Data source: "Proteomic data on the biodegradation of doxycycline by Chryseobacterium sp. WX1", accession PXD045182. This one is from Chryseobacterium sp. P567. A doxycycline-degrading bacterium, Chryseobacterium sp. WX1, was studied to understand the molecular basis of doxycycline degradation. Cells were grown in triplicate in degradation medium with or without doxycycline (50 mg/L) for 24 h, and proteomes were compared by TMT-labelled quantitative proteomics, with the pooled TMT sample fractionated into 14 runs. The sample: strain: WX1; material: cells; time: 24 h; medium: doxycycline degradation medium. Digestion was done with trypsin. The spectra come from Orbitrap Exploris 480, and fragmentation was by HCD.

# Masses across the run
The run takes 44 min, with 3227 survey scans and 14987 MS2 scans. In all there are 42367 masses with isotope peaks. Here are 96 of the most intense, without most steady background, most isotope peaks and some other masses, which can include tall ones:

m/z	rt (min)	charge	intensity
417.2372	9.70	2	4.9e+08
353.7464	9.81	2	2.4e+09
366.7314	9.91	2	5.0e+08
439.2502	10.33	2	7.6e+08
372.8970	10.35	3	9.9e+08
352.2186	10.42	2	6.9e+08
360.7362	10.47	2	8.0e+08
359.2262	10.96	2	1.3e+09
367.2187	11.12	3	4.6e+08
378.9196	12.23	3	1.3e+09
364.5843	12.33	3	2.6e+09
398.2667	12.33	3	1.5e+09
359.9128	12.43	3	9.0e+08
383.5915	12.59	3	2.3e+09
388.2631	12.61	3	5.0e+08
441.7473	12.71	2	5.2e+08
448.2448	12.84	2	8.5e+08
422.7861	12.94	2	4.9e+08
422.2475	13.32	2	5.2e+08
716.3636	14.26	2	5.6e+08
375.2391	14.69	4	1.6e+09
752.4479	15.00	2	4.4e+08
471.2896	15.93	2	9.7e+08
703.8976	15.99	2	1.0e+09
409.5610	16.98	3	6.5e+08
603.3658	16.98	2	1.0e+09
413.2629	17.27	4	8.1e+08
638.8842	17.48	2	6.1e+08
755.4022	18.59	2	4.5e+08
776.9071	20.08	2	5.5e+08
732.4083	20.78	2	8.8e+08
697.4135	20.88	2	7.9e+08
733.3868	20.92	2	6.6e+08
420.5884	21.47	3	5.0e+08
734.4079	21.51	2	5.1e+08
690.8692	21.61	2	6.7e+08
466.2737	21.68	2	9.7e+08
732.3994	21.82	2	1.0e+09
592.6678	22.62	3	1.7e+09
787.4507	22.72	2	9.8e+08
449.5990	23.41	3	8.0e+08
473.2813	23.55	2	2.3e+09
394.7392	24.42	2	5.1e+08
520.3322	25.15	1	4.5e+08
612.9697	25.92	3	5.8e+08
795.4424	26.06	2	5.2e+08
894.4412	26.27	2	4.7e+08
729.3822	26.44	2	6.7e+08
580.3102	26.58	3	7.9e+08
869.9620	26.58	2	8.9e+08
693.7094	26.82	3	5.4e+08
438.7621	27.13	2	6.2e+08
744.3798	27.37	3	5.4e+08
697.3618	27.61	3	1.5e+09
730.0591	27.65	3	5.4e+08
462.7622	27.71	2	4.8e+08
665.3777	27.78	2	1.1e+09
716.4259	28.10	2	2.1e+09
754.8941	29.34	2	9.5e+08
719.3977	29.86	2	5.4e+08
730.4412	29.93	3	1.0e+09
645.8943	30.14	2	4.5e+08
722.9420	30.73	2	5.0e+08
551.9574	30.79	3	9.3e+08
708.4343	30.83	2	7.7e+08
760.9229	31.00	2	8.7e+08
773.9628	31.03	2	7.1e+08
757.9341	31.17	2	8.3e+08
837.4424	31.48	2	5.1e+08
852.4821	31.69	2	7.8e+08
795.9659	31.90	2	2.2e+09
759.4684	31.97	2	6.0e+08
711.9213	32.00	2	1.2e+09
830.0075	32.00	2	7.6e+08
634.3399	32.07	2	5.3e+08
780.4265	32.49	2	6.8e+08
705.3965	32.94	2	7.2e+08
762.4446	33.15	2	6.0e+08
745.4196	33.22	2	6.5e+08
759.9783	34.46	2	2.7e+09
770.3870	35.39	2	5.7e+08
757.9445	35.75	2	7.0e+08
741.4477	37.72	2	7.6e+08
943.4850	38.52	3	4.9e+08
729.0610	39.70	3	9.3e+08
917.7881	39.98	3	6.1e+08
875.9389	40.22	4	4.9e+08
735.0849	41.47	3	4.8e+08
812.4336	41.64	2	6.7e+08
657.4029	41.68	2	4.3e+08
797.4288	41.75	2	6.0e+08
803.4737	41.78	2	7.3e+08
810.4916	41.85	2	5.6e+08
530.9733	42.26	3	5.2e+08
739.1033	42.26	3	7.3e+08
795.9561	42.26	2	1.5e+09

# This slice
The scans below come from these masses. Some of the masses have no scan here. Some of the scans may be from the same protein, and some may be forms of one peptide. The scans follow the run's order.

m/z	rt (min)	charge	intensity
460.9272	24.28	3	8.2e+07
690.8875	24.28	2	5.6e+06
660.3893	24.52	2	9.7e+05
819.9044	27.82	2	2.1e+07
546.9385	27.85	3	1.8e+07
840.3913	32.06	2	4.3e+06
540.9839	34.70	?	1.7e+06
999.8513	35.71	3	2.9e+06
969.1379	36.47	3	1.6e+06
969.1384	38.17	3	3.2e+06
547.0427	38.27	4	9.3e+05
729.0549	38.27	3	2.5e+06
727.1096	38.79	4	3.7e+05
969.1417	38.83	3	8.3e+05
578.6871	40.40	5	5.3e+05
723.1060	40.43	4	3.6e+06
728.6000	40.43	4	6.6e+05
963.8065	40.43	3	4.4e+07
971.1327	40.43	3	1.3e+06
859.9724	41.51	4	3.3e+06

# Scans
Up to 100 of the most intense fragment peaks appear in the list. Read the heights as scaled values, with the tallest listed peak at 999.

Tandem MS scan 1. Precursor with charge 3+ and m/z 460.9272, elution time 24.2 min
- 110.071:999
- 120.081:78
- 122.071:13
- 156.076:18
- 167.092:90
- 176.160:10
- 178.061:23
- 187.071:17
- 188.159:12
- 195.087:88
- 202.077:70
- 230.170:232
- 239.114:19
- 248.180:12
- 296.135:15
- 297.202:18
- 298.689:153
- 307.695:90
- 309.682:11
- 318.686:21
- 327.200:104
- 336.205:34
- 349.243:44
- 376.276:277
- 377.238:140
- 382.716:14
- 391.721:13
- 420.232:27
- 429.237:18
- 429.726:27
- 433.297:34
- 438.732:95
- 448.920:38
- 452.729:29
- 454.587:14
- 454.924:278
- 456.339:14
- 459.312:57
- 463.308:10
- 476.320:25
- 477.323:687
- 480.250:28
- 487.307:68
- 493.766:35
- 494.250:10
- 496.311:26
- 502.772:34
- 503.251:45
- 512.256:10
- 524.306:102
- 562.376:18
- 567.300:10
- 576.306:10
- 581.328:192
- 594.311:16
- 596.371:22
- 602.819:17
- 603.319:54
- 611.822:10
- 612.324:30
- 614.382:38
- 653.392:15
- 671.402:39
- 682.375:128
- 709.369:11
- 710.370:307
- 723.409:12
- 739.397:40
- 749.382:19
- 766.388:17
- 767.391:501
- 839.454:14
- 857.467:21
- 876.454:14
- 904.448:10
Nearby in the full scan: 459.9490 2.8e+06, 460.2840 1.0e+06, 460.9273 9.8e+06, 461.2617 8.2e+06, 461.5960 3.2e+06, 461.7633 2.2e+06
Suggested sequence: [TMT6plex]-FFGEGHTK[TMT6plex]
Conf.: 99%
Ion assignments: 376.276 [y1+] | 477.323 [y2+] | 614.382 [y3+] | 307.695 [y3++] | 671.402 [y4+] | 336.205 [y4++] | 857.467 [y6+] | 429.237 [y6++] | 502.772 [y7++] | 377.238 [b1+] | 524.306 [b2+] | 581.328 [b3+] | 710.370 [b4+] | 767.391 [b5+] | 904.448 [b6+] | 452.729 [b6++] | 503.251 [b7++] | 459.312 [y2-H2O+] | 596.371 [y3-H2O+] | 298.689 [y3-H2O++] | 653.392 [y4-H2O+] | 327.200 [y4-H2O++] | 391.721 [y5-H2O++] | 839.454 [y6-H2O+] | 420.232 [y6-H2O++] | 493.766 [y7-H2O++] | 749.382 [b5-H2O+] | 494.250 [b7-H2O++] | 349.243 [a1+] | 496.311 [a2+] | 682.375 [a4+] | 739.397 [a5+] | 876.454 [a6+] | 454.924 [parent-H2O+++] | 167.092 [int(GH-CO)] | 187.071 [int(GE)] | 195.087 [int(GH)] | 239.114 [int(HT)] | 296.135 [int(GHT)] | 110.071 [imm. H] | 120.081 [imm. F] | 230.170 [tag ion]

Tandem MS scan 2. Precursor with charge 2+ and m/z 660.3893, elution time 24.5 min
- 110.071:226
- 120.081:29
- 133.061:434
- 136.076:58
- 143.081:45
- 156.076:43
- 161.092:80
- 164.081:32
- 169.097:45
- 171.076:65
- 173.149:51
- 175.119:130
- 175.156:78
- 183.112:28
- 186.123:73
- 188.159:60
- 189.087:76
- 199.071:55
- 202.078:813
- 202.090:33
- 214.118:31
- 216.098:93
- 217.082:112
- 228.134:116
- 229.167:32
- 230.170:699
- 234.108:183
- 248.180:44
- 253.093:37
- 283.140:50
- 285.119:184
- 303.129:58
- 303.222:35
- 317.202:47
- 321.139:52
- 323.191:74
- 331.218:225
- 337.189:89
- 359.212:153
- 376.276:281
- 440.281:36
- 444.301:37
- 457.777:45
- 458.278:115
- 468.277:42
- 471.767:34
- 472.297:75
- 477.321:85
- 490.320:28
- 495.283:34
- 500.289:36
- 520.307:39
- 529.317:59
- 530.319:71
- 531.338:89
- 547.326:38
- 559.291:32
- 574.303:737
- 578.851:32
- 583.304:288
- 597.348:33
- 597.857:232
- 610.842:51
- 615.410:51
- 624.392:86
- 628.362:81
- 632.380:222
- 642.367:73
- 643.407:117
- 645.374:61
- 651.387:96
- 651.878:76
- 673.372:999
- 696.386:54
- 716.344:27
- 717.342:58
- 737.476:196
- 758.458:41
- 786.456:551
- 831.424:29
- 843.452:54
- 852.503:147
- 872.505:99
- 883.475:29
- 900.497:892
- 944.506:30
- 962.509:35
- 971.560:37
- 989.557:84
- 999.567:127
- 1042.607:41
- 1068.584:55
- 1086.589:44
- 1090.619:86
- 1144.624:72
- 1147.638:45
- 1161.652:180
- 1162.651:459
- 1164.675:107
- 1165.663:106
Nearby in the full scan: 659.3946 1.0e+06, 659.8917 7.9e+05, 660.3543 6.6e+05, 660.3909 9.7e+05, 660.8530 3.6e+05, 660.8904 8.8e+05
Suggested sequence: [TMT6plex]-THDLFTK[TMT6plex]
Conf.: 99%
Ion assignments: 376.276 [y1+] | 477.321 [y2+] | 624.392 [y3+] | 737.476 [y4+] | 852.503 [y5+] | 989.557 [y6+] | 495.283 [y6++] | 331.218 [b1+] | 468.277 [b2+] | 583.304 [b3+] | 696.386 [b4+] | 843.452 [b5+] | 944.506 [b6+] | 971.560 [y6-H2O+] | 303.222 [a1+] | 440.281 [a2+] | 651.387 [parent-H2O++] | 651.878 [parent-NH3++] | 110.071 [imm. H] | 120.081 [imm. F] | 230.170 [tag ion]

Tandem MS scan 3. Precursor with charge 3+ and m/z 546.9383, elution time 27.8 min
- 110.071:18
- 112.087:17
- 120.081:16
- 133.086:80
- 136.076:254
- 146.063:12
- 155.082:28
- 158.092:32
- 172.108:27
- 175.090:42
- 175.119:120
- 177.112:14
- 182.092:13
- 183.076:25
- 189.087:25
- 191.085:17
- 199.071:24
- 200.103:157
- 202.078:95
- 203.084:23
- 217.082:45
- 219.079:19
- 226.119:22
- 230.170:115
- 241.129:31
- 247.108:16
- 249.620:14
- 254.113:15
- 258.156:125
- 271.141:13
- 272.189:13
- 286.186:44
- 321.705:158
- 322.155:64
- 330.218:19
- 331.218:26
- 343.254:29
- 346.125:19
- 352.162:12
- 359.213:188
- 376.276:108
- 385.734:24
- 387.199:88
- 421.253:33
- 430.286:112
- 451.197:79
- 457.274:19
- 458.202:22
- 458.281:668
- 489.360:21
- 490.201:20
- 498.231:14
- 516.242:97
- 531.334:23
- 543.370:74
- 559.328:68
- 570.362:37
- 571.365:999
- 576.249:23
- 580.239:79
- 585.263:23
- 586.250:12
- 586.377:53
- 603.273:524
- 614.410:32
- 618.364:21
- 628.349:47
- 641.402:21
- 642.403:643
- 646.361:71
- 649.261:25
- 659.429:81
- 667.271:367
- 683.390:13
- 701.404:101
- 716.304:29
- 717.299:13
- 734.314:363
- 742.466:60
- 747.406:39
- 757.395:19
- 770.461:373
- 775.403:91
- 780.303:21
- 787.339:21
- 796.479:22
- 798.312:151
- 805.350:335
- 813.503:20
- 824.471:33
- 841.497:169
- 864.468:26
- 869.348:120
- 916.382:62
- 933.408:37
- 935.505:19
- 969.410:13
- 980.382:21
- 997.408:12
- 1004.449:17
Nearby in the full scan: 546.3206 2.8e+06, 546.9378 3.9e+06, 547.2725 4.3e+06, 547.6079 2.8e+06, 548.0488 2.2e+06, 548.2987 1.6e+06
Suggested sequence: [TMT6plex]-EVIAQAMSEEM[Oxidation]R
Conf.: 99%
Ion assignments: 175.119 [y1+] | 322.155 [y2+] | 451.197 [y3+] | 580.239 [y4+] | 667.271 [y5+] | 798.312 [y6+] | 869.348 [y7+] | 997.408 [y8+] | 359.213 [b1+] | 458.281 [b2+] | 571.365 [b3+] | 642.403 [b4+] | 770.461 [b5+] | 841.497 [b6+] | 158.092 [y1-NH3+] | 258.156 [y2-CH4SO+] | 387.199 [y3-CH4SO+] | 516.242 [y4-CH4SO+] | 603.273 [y5-CH4SO+] | 649.261 [y5-H2O+] | 734.314 [y6-CH4SO+] | 780.303 [y6-H2O+] | 805.350 [y7-CH4SO+] | 933.408 [y8-CH4SO+] | 980.382 [y8-NH3+] | 490.201 [y8-H2O++] | 1004.449 [y9-CH4SO+] | 824.471 [b6-NH3+] | 331.218 [a1+] | 430.286 [a2+] | 543.370 [a3+] | 614.410 [a4+] | 742.466 [a5+] | 813.503 [a6+] | 172.108 [int(AQ-CO)] | 175.090 [int(AM-CO)] | 189.087 [int(SE-CO)] | 191.085 [int(MS-CO)] | 199.071 [int(SE-H2O)] | 200.103 [int(AQ)] | 203.084 [int(AM)] | 217.082 [int(SE)] | 219.079 [int(MS)] | 271.141 [int(AQA)] | 346.125 [int(SEE)] | 112.087 [imm. R-NH3] | 230.170 [tag ion]

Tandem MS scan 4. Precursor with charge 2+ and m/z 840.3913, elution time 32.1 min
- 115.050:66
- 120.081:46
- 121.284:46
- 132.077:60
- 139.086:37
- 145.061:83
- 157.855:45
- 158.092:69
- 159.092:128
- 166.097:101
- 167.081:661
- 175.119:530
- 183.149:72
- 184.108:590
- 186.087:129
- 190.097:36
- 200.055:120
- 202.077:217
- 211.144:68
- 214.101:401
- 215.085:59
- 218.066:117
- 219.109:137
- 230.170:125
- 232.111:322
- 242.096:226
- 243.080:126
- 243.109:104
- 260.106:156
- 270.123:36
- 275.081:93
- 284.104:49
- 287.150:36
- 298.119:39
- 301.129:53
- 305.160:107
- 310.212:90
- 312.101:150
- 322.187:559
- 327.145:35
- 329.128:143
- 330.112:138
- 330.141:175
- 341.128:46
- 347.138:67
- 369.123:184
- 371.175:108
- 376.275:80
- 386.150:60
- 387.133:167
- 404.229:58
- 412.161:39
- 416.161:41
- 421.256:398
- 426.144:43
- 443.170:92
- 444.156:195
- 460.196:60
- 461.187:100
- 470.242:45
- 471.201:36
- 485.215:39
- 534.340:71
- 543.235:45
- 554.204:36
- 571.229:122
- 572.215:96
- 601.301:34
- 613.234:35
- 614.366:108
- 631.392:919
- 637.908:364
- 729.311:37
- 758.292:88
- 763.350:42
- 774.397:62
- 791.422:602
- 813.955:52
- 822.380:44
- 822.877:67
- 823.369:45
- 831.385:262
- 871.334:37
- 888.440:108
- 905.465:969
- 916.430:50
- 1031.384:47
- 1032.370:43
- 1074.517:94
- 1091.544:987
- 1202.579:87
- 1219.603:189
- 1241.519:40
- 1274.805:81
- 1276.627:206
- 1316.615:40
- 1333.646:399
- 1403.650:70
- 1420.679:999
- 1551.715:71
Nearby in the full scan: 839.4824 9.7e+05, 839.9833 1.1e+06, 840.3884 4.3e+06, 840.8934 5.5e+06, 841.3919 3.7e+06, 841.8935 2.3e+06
Suggested sequence: QMSGGQWNC[Carbamidomethyl]PIVFR
Conf.: 99%
Ion assignments: 175.119 [y1+] | 322.187 [y2+] | 421.256 [y3+] | 534.340 [y4+] | 631.392 [y5+] | 791.422 [y6+] | 905.465 [y7+] | 1091.544 [y8+] | 1219.603 [y9+] | 1276.627 [y10+] | 1333.646 [y11+] | 1420.679 [y12+] | 1551.715 [y13+] | 260.106 [b2+] | 347.138 [b3+] | 158.092 [y1-NH3+] | 305.160 [y2-NH3+] | 404.229 [y3-NH3+] | 614.366 [y5-NH3+] | 774.397 [y6-NH3+] | 888.440 [y7-NH3+] | 1074.517 [y8-NH3+] | 1202.579 [y9-NH3+] | 1316.615 [y11-NH3+] | 1403.650 [y12-NH3+] | 242.096 [b2-H2O+] | 243.080 [b2-NH3+] | 329.128 [b3-H2O+] | 330.112 [b3-NH3+] | 386.150 [b4-H2O+] | 387.133 [b4-NH3+] | 443.170 [b5-H2O+] | 444.156 [b5-NH3+] | 571.229 [b6-H2O+] | 572.215 [b6-NH3+] | 758.292 [b7-NH3+] | 1031.384 [b9-H2O+] | 1032.370 [b9-NH3+] | 1241.519 [b11-H2O+] | 232.111 [a2+] | 831.385 [parent-H2O++] | 115.050 [int(GG)] | 145.061 [int(SG)] | 183.149 [int(PI-CO)] | 186.087 [int(GQ)] | 211.144 [int(PI)] | 243.109 [int(GGQ)] | 275.081 [int(NC[Carbamidomethyl])] | 301.129 [int(WN)] | 310.212 [int(PIV)] | 330.141 [int(SGGQ)] | 371.175 [int(C[Carbamidomethyl]PI)] | 470.242 [int(C[Carbamidomethyl]PIV)] | 485.215 [int(NC[Carbamidomethyl]PI)] | 120.081 [imm. F] | 159.092 [imm. W]

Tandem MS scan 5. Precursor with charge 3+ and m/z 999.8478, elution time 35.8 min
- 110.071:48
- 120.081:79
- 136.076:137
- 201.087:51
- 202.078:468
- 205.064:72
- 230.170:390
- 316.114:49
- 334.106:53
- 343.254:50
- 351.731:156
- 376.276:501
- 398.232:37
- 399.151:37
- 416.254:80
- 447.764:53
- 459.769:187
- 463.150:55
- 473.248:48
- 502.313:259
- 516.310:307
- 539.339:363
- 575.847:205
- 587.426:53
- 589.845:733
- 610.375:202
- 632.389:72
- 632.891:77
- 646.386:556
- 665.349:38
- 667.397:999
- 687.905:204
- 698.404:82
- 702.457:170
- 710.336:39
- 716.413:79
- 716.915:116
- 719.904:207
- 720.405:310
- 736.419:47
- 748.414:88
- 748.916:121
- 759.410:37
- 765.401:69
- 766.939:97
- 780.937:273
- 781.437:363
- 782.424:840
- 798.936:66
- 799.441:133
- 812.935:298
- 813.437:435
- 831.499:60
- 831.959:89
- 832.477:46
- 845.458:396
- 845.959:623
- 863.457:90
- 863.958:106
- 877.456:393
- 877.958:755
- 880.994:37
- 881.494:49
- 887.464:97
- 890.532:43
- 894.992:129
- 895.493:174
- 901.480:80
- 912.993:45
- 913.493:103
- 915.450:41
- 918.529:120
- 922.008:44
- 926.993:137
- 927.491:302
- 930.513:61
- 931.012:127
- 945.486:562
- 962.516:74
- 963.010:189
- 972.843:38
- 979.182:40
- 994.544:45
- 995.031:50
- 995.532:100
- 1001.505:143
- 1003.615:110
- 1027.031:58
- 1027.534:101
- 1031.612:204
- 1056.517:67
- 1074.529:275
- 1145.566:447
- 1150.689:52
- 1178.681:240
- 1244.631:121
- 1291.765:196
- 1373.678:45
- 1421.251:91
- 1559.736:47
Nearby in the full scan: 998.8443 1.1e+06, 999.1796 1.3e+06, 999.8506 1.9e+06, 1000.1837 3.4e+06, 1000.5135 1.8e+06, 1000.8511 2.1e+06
Suggested sequence: [TMT6plex]-K[TMT6plex]DESIYLMGEEVAEYN[Deamidated]GAYK[TMT6plex]
Conf.: 99%
Ion assignments: 376.276 [y1+] | 539.339 [y2+] | 610.375 [y3+] | 667.397 [y4+] | 782.424 [y5+] | 945.486 [y6+] | 473.248 [y6++] | 1074.529 [y7+] | 1145.566 [y8+] | 1244.631 [y9+] | 1373.678 [y10+] | 1559.736 [y12+] | 587.426 [b1+] | 702.457 [b2+] | 351.731 [b2++] | 831.499 [b3+] | 416.254 [b3++] | 918.529 [b4+] | 459.769 [b4++] | 1031.612 [b5+] | 516.310 [b5++] | 719.904 [b8++] | 748.414 [b9++] | 812.935 [b10++] | 877.456 [b11++] | 926.993 [b12++] | 962.516 [b13++] | 1027.031 [b14++] | 765.401 [y5-NH3+] | 1056.517 [y7-H2O+] | 890.532 [a4+] | 1003.615 [a5+] | 201.087 [int(AE)] | 316.114 [int(GEE)] | 136.076 [imm. Y] | 230.170 [tag ion] | 720.405 [b8++ 13C] | 748.916 [b9++ 13C] | 813.437 [b10++ 13C] | 877.958 [b11++ 13C] | 927.491 [b12++ 13C] | 1027.534 [b14++ 13C]

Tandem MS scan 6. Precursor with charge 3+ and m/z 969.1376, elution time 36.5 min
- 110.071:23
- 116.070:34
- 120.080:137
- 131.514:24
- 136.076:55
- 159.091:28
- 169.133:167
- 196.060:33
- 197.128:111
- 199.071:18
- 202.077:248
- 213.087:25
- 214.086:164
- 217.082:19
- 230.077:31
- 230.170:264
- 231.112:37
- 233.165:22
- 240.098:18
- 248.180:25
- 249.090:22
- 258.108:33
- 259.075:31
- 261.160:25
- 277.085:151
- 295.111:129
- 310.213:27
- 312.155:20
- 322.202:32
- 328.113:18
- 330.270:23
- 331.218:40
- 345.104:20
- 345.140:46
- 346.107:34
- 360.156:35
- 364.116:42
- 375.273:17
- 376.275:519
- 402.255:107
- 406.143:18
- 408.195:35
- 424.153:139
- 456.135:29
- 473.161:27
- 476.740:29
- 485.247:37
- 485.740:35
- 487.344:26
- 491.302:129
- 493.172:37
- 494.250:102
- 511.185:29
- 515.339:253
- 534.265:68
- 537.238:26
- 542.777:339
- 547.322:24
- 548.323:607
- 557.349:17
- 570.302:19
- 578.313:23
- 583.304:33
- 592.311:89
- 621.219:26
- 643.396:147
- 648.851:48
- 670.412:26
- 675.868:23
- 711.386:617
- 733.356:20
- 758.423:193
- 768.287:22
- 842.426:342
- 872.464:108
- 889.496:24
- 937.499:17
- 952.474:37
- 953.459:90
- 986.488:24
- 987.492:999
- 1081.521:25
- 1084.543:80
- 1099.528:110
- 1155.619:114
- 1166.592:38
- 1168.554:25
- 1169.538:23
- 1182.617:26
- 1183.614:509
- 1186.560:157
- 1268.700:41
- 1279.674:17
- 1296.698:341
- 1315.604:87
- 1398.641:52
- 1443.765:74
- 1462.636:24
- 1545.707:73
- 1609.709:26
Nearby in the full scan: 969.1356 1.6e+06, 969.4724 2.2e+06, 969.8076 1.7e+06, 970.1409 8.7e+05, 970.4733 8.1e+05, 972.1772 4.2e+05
Suggested sequence: [TMT6plex]-TAIQDNDPVIFM[Oxidation]ESEQMYGDK[TMT6plex]
Conf.: 99%
Ion assignments: 376.275 [y1+] | 491.302 [y2+] | 548.323 [y3+] | 711.386 [y4+] | 842.426 [y5+] | 1099.528 [y7+] | 1186.560 [y8+] | 1315.604 [y9+] | 1462.636 [y10+] | 1609.709 [y11+] | 331.218 [b1+] | 402.255 [b2+] | 515.339 [b3+] | 643.396 [b4+] | 758.423 [b5+] | 872.464 [b6+] | 987.492 [b7+] | 1084.543 [b8+] | 1183.614 [b9+] | 1296.698 [b10+] | 1443.765 [b11+] | 952.474 [y6-H2O+] | 953.459 [y6-NH3+] | 476.740 [y6-H2O++] | 1081.521 [y7-H2O+] | 1168.554 [y8-H2O+] | 1169.538 [y8-NH3+] | 1398.641 [y10-CH4SO+] | 1545.707 [y11-CH4SO+] | 1166.592 [b9-NH3+] | 1279.674 [b10-NH3+] | 487.344 [a3+] | 1155.619 [a9+] | 1268.700 [a10+] | 169.133 [int(PV-CO)] | 197.128 [int(PV)] | 199.071 [int(ES-H2O)] | 213.087 [int(DP)] | 217.082 [int(ES)] | 230.077 [int(DN)] | 233.165 [int(IF-CO)] | 240.098 [int(EQ-H2O)] | 249.090 [int(M[Oxidation]E-CO)] | 258.108 [int(EQ)] | 259.075 [int(M[Oxidation]E-H2O)] | 261.160 [int(IF)] | 277.085 [int(M[Oxidation]E)] | 295.111 [int(FM[Oxidation])] | 310.213 [int(PVI)] | 312.155 [int(DPV)] | 345.104 [int(DND)] | 345.140 [int(SEQ)] | 346.107 [int(M[Oxidation]ES-H2O)] | 364.116 [int(M[Oxidation]ES)] | 406.143 [int(FM[Oxidation]E-H2O)] | 408.195 [int(IFM[Oxidation])] | 424.153 [int(FM[Oxidation]E)] | 473.161 [int(QDND)] | 511.185 [int(FM[Oxidation]ES)] | 537.238 [int(IFM[Oxidation]E)] | 733.356 [int(PVIFM[Oxidation]E)] | 120.080 [imm. F] | 136.076 [imm. Y] | 230.170 [tag ion]

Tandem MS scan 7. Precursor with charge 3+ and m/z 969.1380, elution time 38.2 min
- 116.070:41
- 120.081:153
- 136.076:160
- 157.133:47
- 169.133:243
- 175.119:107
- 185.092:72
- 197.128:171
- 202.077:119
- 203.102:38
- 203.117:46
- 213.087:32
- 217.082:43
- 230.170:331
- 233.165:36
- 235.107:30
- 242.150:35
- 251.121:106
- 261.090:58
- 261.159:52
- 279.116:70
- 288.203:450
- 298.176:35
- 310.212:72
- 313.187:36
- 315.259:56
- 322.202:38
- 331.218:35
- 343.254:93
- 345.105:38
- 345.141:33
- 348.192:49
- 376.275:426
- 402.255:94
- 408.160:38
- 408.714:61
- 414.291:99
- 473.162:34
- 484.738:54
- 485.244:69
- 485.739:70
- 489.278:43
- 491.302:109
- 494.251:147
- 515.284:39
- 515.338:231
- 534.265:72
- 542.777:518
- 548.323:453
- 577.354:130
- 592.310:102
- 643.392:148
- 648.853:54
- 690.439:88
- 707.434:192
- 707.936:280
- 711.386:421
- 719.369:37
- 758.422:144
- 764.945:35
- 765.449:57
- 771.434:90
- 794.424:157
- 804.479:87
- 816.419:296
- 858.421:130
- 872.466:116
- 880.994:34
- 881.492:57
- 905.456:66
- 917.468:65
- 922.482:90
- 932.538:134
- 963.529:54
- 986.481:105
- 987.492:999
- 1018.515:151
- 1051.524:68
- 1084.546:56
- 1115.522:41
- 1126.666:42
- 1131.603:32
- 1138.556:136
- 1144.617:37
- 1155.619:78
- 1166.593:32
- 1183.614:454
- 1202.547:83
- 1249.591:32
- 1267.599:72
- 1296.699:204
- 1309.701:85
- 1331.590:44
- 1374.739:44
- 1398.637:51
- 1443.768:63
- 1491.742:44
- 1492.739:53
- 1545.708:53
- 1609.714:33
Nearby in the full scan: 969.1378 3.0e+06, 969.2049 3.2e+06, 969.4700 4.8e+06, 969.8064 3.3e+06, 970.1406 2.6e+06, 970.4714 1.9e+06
The same precursor as scan 6, but 2 min later. A modification may sit on another residue here, which would move the fragments between the two sites. The peaks in common include scan 6's b9+, b10+, b11+, y1+, y2+, y3+, y4+ and y11+.
Suggested sequence: [TMT6plex]-TAIQDNDPVIFMESEQM[Oxidation]YGDK[TMT6plex]
Conf.: 99%
Ion assignments: 376.275 [y1+] | 491.302 [y2+] | 548.323 [y3+] | 711.386 [y4+] | 858.421 [y5+] | 986.481 [y6+] | 1115.522 [y7+] | 1202.547 [y8+] | 1331.590 [y9+] | 1609.714 [y11+] | 331.218 [b1+] | 402.255 [b2+] | 515.338 [b3+] | 643.392 [b4+] | 758.422 [b5+] | 872.466 [b6+] | 987.492 [b7+] | 1084.546 [b8+] | 1183.614 [b9+] | 1296.699 [b10+] | 1443.768 [b11+] | 794.424 [y5-CH4SO+] | 922.482 [y6-CH4SO+] | 484.738 [y6-H2O++] | 1051.524 [y7-CH4SO+] | 1138.556 [y8-CH4SO+] | 1267.599 [y9-CH4SO+] | 1398.637 [y10-CH4SO+] | 1545.708 [y11-CH4SO+] | 1166.593 [b9-NH3+] | 1155.619 [a9+] | 169.133 [int(PV-CO)] | 185.092 [int(DP-CO)] | 197.128 [int(PV)] | 213.087 [int(DP)] | 217.082 [int(ES)] | 233.165 [int(IF-CO)] | 242.150 [int(IQ)] | 251.121 [int(FM-CO)] | 261.090 [int(ME)] | 261.159 [int(IF)] | 279.116 [int(FM)] | 310.212 [int(PVI)] | 313.187 [int(AIQ)] | 345.105 [int(DND)] | 345.141 [int(SEQ)] | 408.160 [int(FME)] | 473.162 [int(QDND)] | 120.081 [imm. F] | 136.076 [imm. Y] | 230.170 [tag ion]

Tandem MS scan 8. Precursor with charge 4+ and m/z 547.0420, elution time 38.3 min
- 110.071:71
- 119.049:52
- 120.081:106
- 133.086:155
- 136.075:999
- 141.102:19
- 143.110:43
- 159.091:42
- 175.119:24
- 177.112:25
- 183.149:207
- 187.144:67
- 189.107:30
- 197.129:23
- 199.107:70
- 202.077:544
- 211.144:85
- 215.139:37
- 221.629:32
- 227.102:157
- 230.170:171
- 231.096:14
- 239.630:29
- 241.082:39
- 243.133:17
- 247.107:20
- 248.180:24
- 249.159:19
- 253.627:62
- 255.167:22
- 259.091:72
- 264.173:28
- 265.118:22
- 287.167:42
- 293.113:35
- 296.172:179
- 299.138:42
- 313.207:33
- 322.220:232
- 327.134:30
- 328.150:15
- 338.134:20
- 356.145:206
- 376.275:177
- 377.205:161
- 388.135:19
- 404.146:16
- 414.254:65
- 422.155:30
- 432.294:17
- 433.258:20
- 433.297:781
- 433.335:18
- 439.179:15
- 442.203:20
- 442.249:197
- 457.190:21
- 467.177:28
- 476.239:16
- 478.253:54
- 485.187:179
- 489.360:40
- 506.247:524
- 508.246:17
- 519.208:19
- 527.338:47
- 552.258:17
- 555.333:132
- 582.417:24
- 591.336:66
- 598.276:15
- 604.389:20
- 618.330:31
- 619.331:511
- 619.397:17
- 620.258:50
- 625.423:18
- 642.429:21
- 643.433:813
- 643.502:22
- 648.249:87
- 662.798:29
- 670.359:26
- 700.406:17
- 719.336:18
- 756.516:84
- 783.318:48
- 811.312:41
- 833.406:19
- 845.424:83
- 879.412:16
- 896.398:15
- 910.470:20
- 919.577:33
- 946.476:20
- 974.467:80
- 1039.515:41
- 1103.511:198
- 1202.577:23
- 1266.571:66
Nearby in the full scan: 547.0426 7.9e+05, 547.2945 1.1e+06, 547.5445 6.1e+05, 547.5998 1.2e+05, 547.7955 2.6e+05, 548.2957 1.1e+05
Suggested sequence: [TMT6plex]-M[Oxidation]EIPEEEYYLPIGK[TMT6plex]
Conf.: 99%
Ion assignments: 376.275 [y1+] | 433.297 [y2+] | 643.433 [y4+] | 322.220 [y4++] | 756.516 [y5+] | 919.577 [y6+] | 377.205 [b1+] | 506.247 [b2+] | 619.331 [b3+] | 845.424 [b5+] | 974.467 [b6+] | 1103.511 [b7+] | 1266.571 [b8+] | 625.423 [y4-H2O+] | 442.249 [b2-CH4SO+] | 555.333 [b3-CH4SO+] | 910.470 [b6-CH4SO+] | 1039.515 [b7-CH4SO+] | 1202.577 [b8-CH4SO+] | 478.253 [a2+] | 591.336 [a3+] | 946.476 [a6+] | 183.149 [int(IP-CO)] | 199.107 [int(PE-CO)] | 211.144 [int(IP)] | 215.139 [int(EI-CO)] | 227.102 [int(PE)] | 231.096 [int(EE-CO)] | 241.082 [int(EE-H2O)] | 243.133 [int(EI)] | 259.091 [int(EE)] | 265.118 [int(EY-CO)] | 293.113 [int(EY)] | 299.138 [int(YY-CO)] | 327.134 [int(YY)] | 338.134 [int(PEE-H2O)] | 356.145 [int(PEE)] | 388.135 [int(EEE)] | 404.146 [int(EEY-H2O)] | 422.155 [int(EEY)] | 485.187 [int(PEEE)] | 648.249 [int(PEEEY)] | 811.312 [int(PEEEYY)] | 136.075 [imm. Y] | 230.170 [tag ion]

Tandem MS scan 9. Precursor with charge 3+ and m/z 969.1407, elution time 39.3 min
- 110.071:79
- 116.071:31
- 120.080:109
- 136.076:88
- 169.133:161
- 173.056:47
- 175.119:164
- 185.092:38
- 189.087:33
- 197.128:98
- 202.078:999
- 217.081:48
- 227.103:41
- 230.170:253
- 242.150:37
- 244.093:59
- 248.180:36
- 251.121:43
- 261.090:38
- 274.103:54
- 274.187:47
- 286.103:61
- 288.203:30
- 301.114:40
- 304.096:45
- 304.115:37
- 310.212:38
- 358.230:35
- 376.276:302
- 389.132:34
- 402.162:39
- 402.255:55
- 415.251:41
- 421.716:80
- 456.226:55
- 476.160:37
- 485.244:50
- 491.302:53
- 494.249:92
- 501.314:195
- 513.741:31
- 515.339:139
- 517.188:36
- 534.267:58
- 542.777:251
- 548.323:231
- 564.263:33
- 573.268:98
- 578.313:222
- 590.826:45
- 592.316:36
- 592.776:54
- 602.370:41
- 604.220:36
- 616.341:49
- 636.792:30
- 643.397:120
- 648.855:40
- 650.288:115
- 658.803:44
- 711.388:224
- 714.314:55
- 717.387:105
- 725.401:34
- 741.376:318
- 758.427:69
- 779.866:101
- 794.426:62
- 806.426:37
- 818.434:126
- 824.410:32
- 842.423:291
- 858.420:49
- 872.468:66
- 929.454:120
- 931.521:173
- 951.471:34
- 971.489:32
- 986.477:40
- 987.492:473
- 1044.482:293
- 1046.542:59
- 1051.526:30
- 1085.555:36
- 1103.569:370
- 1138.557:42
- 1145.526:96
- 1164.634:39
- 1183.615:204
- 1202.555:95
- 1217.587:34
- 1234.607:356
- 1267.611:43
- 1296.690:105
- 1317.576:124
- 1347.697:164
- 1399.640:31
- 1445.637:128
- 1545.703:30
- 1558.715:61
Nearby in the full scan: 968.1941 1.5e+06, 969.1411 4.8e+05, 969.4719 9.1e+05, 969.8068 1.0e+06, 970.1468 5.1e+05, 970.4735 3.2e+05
The same precursor as scan 7. Recurring here: that scan's b10+, y1+, y2+, y3+, y4+, y5+, y6+ and y8+.
Suggested sequence: [TMT6plex]-TAIQDNDPVIFMESEQM[Oxidation]YGDK[TMT6plex]
Conf.: 98%
Ion assignments: 376.276 [y1+] | 491.302 [y2+] | 548.323 [y3+] | 711.388 [y4+] | 858.420 [y5+] | 986.477 [y6+] | 1202.555 [y8+] | 402.255 [b2+] | 515.339 [b3+] | 643.397 [b4+] | 758.427 [b5+] | 872.468 [b6+] | 987.492 [b7+] | 1183.615 [b9+] | 1296.690 [b10+] | 794.426 [y5-CH4SO+] | 1051.526 [y7-CH4SO+] | 1138.557 [y8-CH4SO+] | 592.776 [y8-H2O++] | 1545.703 [y11-CH4SO+] | 310.212 [int(PVI)] | 120.080 [imm. F] | 136.076 [imm. Y] | 230.170 [tag ion]
Looks chimeric with: [TMT6plex]-GAGYYTSDTGNQLIMGDLTTDNLVR, 3+, precursor 968.81. Ions: 175.119 [y1+] | 274.187 [y2+] | 358.230 [b2+] | 415.251 [b3+] | 501.314 [y4+] | 578.313 [b4+] | 616.341 [y5+] | 717.387 [y6+] | 741.376 [b5+] | 818.434 [y7+] | 842.423 [b6+] | 929.454 [b7+] | 931.521 [y8+] | 1044.482 [b8+] | 1046.542 [y9+] | 1103.569 [y10+] | 1145.526 [b9+] | 1234.607 [y11+] | 1347.697 [y12+]

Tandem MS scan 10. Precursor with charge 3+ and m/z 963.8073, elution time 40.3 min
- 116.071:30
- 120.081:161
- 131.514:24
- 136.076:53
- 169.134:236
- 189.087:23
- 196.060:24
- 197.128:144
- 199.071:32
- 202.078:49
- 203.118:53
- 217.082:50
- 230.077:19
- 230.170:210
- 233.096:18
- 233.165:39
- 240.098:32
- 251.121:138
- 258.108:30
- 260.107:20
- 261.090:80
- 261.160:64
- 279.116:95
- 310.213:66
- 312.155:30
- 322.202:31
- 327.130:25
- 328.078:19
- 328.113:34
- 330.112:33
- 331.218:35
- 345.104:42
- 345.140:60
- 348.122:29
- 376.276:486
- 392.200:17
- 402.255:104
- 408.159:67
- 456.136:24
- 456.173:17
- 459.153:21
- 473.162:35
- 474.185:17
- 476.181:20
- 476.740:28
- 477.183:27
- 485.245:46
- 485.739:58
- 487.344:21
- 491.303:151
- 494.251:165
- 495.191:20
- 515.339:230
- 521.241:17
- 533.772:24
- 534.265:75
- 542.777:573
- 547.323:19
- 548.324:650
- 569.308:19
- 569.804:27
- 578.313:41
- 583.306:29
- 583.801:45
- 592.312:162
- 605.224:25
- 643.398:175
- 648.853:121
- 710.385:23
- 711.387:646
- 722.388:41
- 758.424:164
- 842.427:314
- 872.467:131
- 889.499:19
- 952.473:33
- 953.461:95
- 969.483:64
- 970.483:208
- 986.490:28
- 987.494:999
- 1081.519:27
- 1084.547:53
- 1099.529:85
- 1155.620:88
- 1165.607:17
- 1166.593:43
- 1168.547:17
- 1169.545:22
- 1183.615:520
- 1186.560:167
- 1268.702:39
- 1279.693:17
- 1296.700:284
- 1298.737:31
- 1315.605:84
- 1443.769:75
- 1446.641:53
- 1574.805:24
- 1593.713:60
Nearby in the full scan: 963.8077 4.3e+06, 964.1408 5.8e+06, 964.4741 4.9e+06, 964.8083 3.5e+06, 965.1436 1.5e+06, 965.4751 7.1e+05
Compared with scan 6, this peptide measures about 15.99 Da lighter. The peaks in common include that scan's y1+, y2+, y3+, y4+, y5+, y7+, y8+ and y9+. Shifted by that mass: scan 6's y10+ to 1446.641, y11+ to 1593.713.
Suggested sequence: [TMT6plex]-TAIQDNDPVIFMESEQMYGDK[TMT6plex]
Conf.: 99%
Ion assignments: 376.276 [y1+] | 491.303 [y2+] | 548.324 [y3+] | 711.387 [y4+] | 842.427 [y5+] | 970.483 [y6+] | 1099.529 [y7+] | 1186.560 [y8+] | 1315.605 [y9+] | 1446.641 [y10+] | 1593.713 [y11+] | 331.218 [b1+] | 402.255 [b2+] | 515.339 [b3+] | 643.398 [b4+] | 758.424 [b5+] | 872.467 [b6+] | 987.494 [b7+] | 1084.547 [b8+] | 1183.615 [b9+] | 1296.700 [b10+] | 1443.769 [b11+] | 1574.805 [b12+] | 952.473 [y6-H2O+] | 953.461 [y6-NH3+] | 476.740 [y6-H2O++] | 1081.519 [y7-H2O+] | 1168.547 [y8-H2O+] | 969.483 [b7-H2O+] | 1165.607 [b9-H2O+] | 1166.593 [b9-NH3+] | 487.344 [a3+] | 1155.620 [a9+] | 1268.702 [a10+] | 169.134 [int(PV-CO)] | 189.087 [int(ES-CO)] | 197.128 [int(PV)] | 199.071 [int(ES-H2O)] | 217.082 [int(ES)] | 230.077 [int(DN)] | 233.096 [int(ME-CO)] | 233.165 [int(IF-CO)] | 240.098 [int(EQ-H2O)] | 251.121 [int(FM-CO)] | 258.108 [int(EQ)] | 260.107 [int(QM)] | 261.090 [int(ME)] | 261.160 [int(IF)] | 279.116 [int(FM)] | 310.213 [int(PVI)] | 312.155 [int(DPV)] | 327.130 [int(NDP)] | 330.112 [int(MES-H2O)] | 345.104 [int(DND)] | 345.140 [int(SEQ)] | 348.122 [int(MES)] | 392.200 [int(IFM)] | 408.159 [int(FME)] | 473.162 [int(QDND)] | 474.185 [int(ESEQ)] | 476.181 [int(SEQM)] | 495.191 [int(FMES)] | 521.241 [int(IFME)] | 120.081 [imm. F] | 136.076 [imm. Y] | 230.170 [tag ion] | 1169.545 [y8-H2O+ 13C]

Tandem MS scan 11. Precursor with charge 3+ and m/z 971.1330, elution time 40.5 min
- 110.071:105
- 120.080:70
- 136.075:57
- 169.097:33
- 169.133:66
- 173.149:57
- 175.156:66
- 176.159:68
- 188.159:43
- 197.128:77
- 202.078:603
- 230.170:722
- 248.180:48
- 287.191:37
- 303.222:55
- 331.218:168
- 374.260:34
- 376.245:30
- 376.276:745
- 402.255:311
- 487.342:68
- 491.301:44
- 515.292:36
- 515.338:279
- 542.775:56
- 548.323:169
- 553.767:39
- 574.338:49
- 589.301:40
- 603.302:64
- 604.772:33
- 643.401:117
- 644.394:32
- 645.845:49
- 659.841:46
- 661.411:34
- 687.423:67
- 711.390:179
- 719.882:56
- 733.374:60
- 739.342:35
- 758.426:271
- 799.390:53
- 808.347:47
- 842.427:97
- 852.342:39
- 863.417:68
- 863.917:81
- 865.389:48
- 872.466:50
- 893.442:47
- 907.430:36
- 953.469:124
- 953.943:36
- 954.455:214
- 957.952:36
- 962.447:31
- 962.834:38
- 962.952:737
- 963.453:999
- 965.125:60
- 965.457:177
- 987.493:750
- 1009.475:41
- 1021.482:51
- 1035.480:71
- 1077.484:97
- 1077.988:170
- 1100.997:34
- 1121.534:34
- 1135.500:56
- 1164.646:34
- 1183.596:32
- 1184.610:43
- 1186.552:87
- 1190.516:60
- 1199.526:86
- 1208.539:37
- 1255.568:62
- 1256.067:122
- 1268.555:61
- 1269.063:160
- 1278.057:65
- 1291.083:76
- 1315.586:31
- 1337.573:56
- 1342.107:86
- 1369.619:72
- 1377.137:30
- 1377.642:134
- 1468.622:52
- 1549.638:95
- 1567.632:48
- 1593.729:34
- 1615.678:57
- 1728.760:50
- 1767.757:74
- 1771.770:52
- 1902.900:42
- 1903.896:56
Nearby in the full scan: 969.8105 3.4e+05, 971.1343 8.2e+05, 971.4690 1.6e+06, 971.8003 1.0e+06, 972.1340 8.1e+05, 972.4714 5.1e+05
Compared with scan 10, the neutral mass is about 21.98 Da heavier. Recurring here: that scan's b6+, b7+, y1+, y2+, y3+, y4+, y5+ and y8+. Moved by the same mass: that scan's y9+ to 1337.573, y10+ to 1468.622, y11+ to 1615.678.
Suggested sequence: [TMT6plex]-TAIQDNDPVIFMESEQMYGDK[TMT6plex] plus a sodium ion in place of a proton (+21.982 Da), site not determined
Conf.: 90%
Ion assignments: 376.276 [y1+] | 491.301 [y2+] | 548.323 [y3+] | 711.390 [y4+] | 842.427 [y5+] | 1186.552 [y8+] | 1337.573 [y9+] | 1468.622 [y10+] | 1615.678 [y11+] | 808.347 [y11++] | 1728.760 [y12+] | 962.952 [y14++] | 1077.484 [y16++] | 1255.568 [y19++] | 1291.083 [y20++] | 331.218 [b1+] | 402.255 [b2+] | 515.338 [b3+] | 643.401 [b4+] | 758.426 [b5+] | 872.466 [b6+] | 987.493 [b7+] | 953.469 [y6-NH3+] | 953.943 [y14-H2O++] | 1190.516 [y18-NH3++] | 303.222 [a1+] | 374.260 [a2+] | 487.342 [a3+] | 965.125 [parent-H2O+++] | 965.457 [parent-NH3+++] | 169.133 [int(PV-CO)] | 197.128 [int(PV)] | 739.342 [int(PVIFME[Cation:Na])] | 120.080 [imm. F] | 136.075 [imm. Y] | 230.170 [tag ion] | 963.453 [y14++ 13C] | 1077.988 [y16++ 13C] | 1256.067 [y19++ 13C]

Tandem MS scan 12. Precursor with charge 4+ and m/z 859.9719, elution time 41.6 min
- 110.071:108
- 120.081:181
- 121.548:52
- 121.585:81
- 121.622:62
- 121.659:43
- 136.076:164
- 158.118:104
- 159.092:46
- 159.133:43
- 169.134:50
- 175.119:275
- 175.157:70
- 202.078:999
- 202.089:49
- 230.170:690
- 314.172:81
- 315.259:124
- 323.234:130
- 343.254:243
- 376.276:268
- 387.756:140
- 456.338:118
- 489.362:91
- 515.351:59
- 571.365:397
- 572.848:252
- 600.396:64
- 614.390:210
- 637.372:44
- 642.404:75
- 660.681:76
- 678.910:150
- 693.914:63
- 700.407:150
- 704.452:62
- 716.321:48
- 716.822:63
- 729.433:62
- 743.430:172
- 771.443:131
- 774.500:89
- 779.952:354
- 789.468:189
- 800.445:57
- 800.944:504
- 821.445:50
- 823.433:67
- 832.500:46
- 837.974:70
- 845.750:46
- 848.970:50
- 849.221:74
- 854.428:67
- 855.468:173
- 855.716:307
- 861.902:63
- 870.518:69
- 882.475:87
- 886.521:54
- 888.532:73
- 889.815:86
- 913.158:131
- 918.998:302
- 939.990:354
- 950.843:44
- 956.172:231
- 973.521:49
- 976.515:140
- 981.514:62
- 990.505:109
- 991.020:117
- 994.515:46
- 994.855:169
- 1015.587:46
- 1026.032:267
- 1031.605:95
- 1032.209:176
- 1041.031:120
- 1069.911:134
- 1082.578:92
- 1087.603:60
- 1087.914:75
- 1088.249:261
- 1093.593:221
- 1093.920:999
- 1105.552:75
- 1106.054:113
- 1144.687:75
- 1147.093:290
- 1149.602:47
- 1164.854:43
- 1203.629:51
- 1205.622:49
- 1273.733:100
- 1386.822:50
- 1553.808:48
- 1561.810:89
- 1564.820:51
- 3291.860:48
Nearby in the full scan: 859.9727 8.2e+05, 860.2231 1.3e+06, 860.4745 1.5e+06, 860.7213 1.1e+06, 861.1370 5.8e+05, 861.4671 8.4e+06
Suggested sequence: [TMT6plex]-LLDEAVK[TMT6plex]EEDYDTALEIQEEIK[TMT6plex]R
Conf.: 99%
Ion assignments: 175.119 [y1+] | 323.234 [y3++] | 774.500 [y4+] | 387.756 [y4++] | 1031.605 [y6+] | 1144.687 [y7+] | 572.848 [y7++] | 1273.733 [y8+] | 637.372 [y8++] | 1386.822 [y9+] | 693.914 [y9++] | 729.433 [y10++] | 779.952 [y11++] | 918.998 [y13++] | 976.515 [y14++] | 1041.031 [y15++] | 1105.552 [y16++] | 913.158 [y19+++] | 956.172 [y20+++] | 994.515 [y21+++] | 1032.209 [y22+++] | 343.254 [b1+] | 456.338 [b2+] | 571.365 [b3+] | 700.407 [b4+] | 771.443 [b5+] | 870.518 [b6+] | 614.390 [b7++] | 678.910 [b8++] | 743.430 [b9++] | 800.944 [b10++] | 882.475 [b11++] | 939.990 [b12++] | 990.505 [b13++] | 1026.032 [b14++] | 1082.578 [b15++] | 1147.093 [b16++] | 1203.629 [b17++] | 1088.249 [b22+++] | 515.351 [y2-NH3+] | 886.521 [y5-NH3+] | 981.514 [b13-H2O++] | 315.259 [a1+] | 855.468 [parent-H2O++++] | 855.716 [parent-NH3++++] | 314.172 [int(ALE)] | 136.076 [imm. Y] | 230.170 [tag ion] | 1106.054 [y16++ 13C]

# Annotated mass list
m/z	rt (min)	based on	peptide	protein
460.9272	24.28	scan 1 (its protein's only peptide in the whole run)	[TMT6plex]-FFGEGHTK[TMT6plex]	beta-lactamase (A0A0N0IX17) (rests on one peptide)
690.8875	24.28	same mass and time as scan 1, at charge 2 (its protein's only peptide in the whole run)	[TMT6plex]-FFGEGHTK[TMT6plex]	beta-lactamase (A0A0N0IX17) (rests on one peptide)
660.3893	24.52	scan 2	[TMT6plex]-THDLFTK[TMT6plex]	Bifunctional nuclease family protein (A0A411DIA6)
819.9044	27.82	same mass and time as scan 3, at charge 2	[TMT6plex]-EVIAQAMSEEM[Oxidation]R	Pyruvate dehydrogenase complex E1 component subunit beta (A0AAD0YWH7)
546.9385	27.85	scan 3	[TMT6plex]-EVIAQAMSEEM[Oxidation]R	Pyruvate dehydrogenase complex E1 component subunit beta (A0AAD0YWH7)
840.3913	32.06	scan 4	QMSGGQWNC[Carbamidomethyl]PIVFR	Pyruvate dehydrogenase complex E1 component subunit beta (A0AAD0YWH7)
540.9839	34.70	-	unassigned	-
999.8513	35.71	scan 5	[TMT6plex]-K[TMT6plex]DESIYLMGEEVAEYN[Deamidated]GAYK[TMT6plex]	Pyruvate dehydrogenase complex E1 component subunit beta (A0AAD0YWH7)
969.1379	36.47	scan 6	[TMT6plex]-TAIQDNDPVIFM[Oxidation]ESEQMYGDK[TMT6plex]	Pyruvate dehydrogenase complex E1 component subunit beta (A0AAD0YWH7)
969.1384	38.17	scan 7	[TMT6plex]-TAIQDNDPVIFMESEQM[Oxidation]YGDK[TMT6plex]	Pyruvate dehydrogenase complex E1 component subunit beta (A0AAD0YWH7)
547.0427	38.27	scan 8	[TMT6plex]-M[Oxidation]EIPEEEYYLPIGK[TMT6plex]	Pyruvate dehydrogenase complex E1 component subunit beta (A0AAD0YWH7)
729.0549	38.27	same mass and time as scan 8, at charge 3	[TMT6plex]-M[Oxidation]EIPEEEYYLPIGK[TMT6plex]	Pyruvate dehydrogenase complex E1 component subunit beta (A0AAD0YWH7)
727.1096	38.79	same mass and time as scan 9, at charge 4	[TMT6plex]-TAIQDNDPVIFMESEQM[Oxidation]YGDK[TMT6plex]	Pyruvate dehydrogenase complex E1 component subunit beta (A0AAD0YWH7)
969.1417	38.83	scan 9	[TMT6plex]-TAIQDNDPVIFMESEQM[Oxidation]YGDK[TMT6plex]	Pyruvate dehydrogenase complex E1 component subunit beta (A0AAD0YWH7)
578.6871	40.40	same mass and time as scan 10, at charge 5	[TMT6plex]-TAIQDNDPVIFMESEQMYGDK[TMT6plex]	Pyruvate dehydrogenase complex E1 component subunit beta (A0AAD0YWH7)
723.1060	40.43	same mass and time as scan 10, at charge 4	[TMT6plex]-TAIQDNDPVIFMESEQMYGDK[TMT6plex]	Pyruvate dehydrogenase complex E1 component subunit beta (A0AAD0YWH7)
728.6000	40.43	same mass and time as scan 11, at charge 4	[TMT6plex]-TAIQDNDPVIFMESEQMYGDK[TMT6plex], carrying a sodium ion in place of a proton (+21.982 Da) at an undetermined site	Pyruvate dehydrogenase complex E1 component subunit beta (A0AAD0YWH7)
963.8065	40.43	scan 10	[TMT6plex]-TAIQDNDPVIFMESEQMYGDK[TMT6plex]	Pyruvate dehydrogenase complex E1 component subunit beta (A0AAD0YWH7)
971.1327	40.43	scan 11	[TMT6plex]-TAIQDNDPVIFMESEQMYGDK[TMT6plex] plus a sodium ion in place of a proton (+21.982 Da), site not determined	Pyruvate dehydrogenase complex E1 component subunit beta (A0AAD0YWH7)
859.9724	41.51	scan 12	[TMT6plex]-LLDEAVK[TMT6plex]EEDYDTALEIQEEIK[TMT6plex]R	Bifunctional nuclease family protein (A0A411DIA6)

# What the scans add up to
- Scans 2 and 12: 2 peptides of Bifunctional nuclease family protein (EU348_02620, A0A411DIA6, Chryseobacterium indologenes). These scans cover residues 61-67 and 171-193 of its 199 residues.
- Scans 3, 4, 5, 6, 7, 8, 9, 10 and 11: 5 peptides of Pyruvate dehydrogenase complex E1 component subunit beta (EG352_10805, A0AAD0YWH7, Chryseobacterium indologenes). These scans cover residues 8-39, 103-116 and 160-194 of its 326 residues.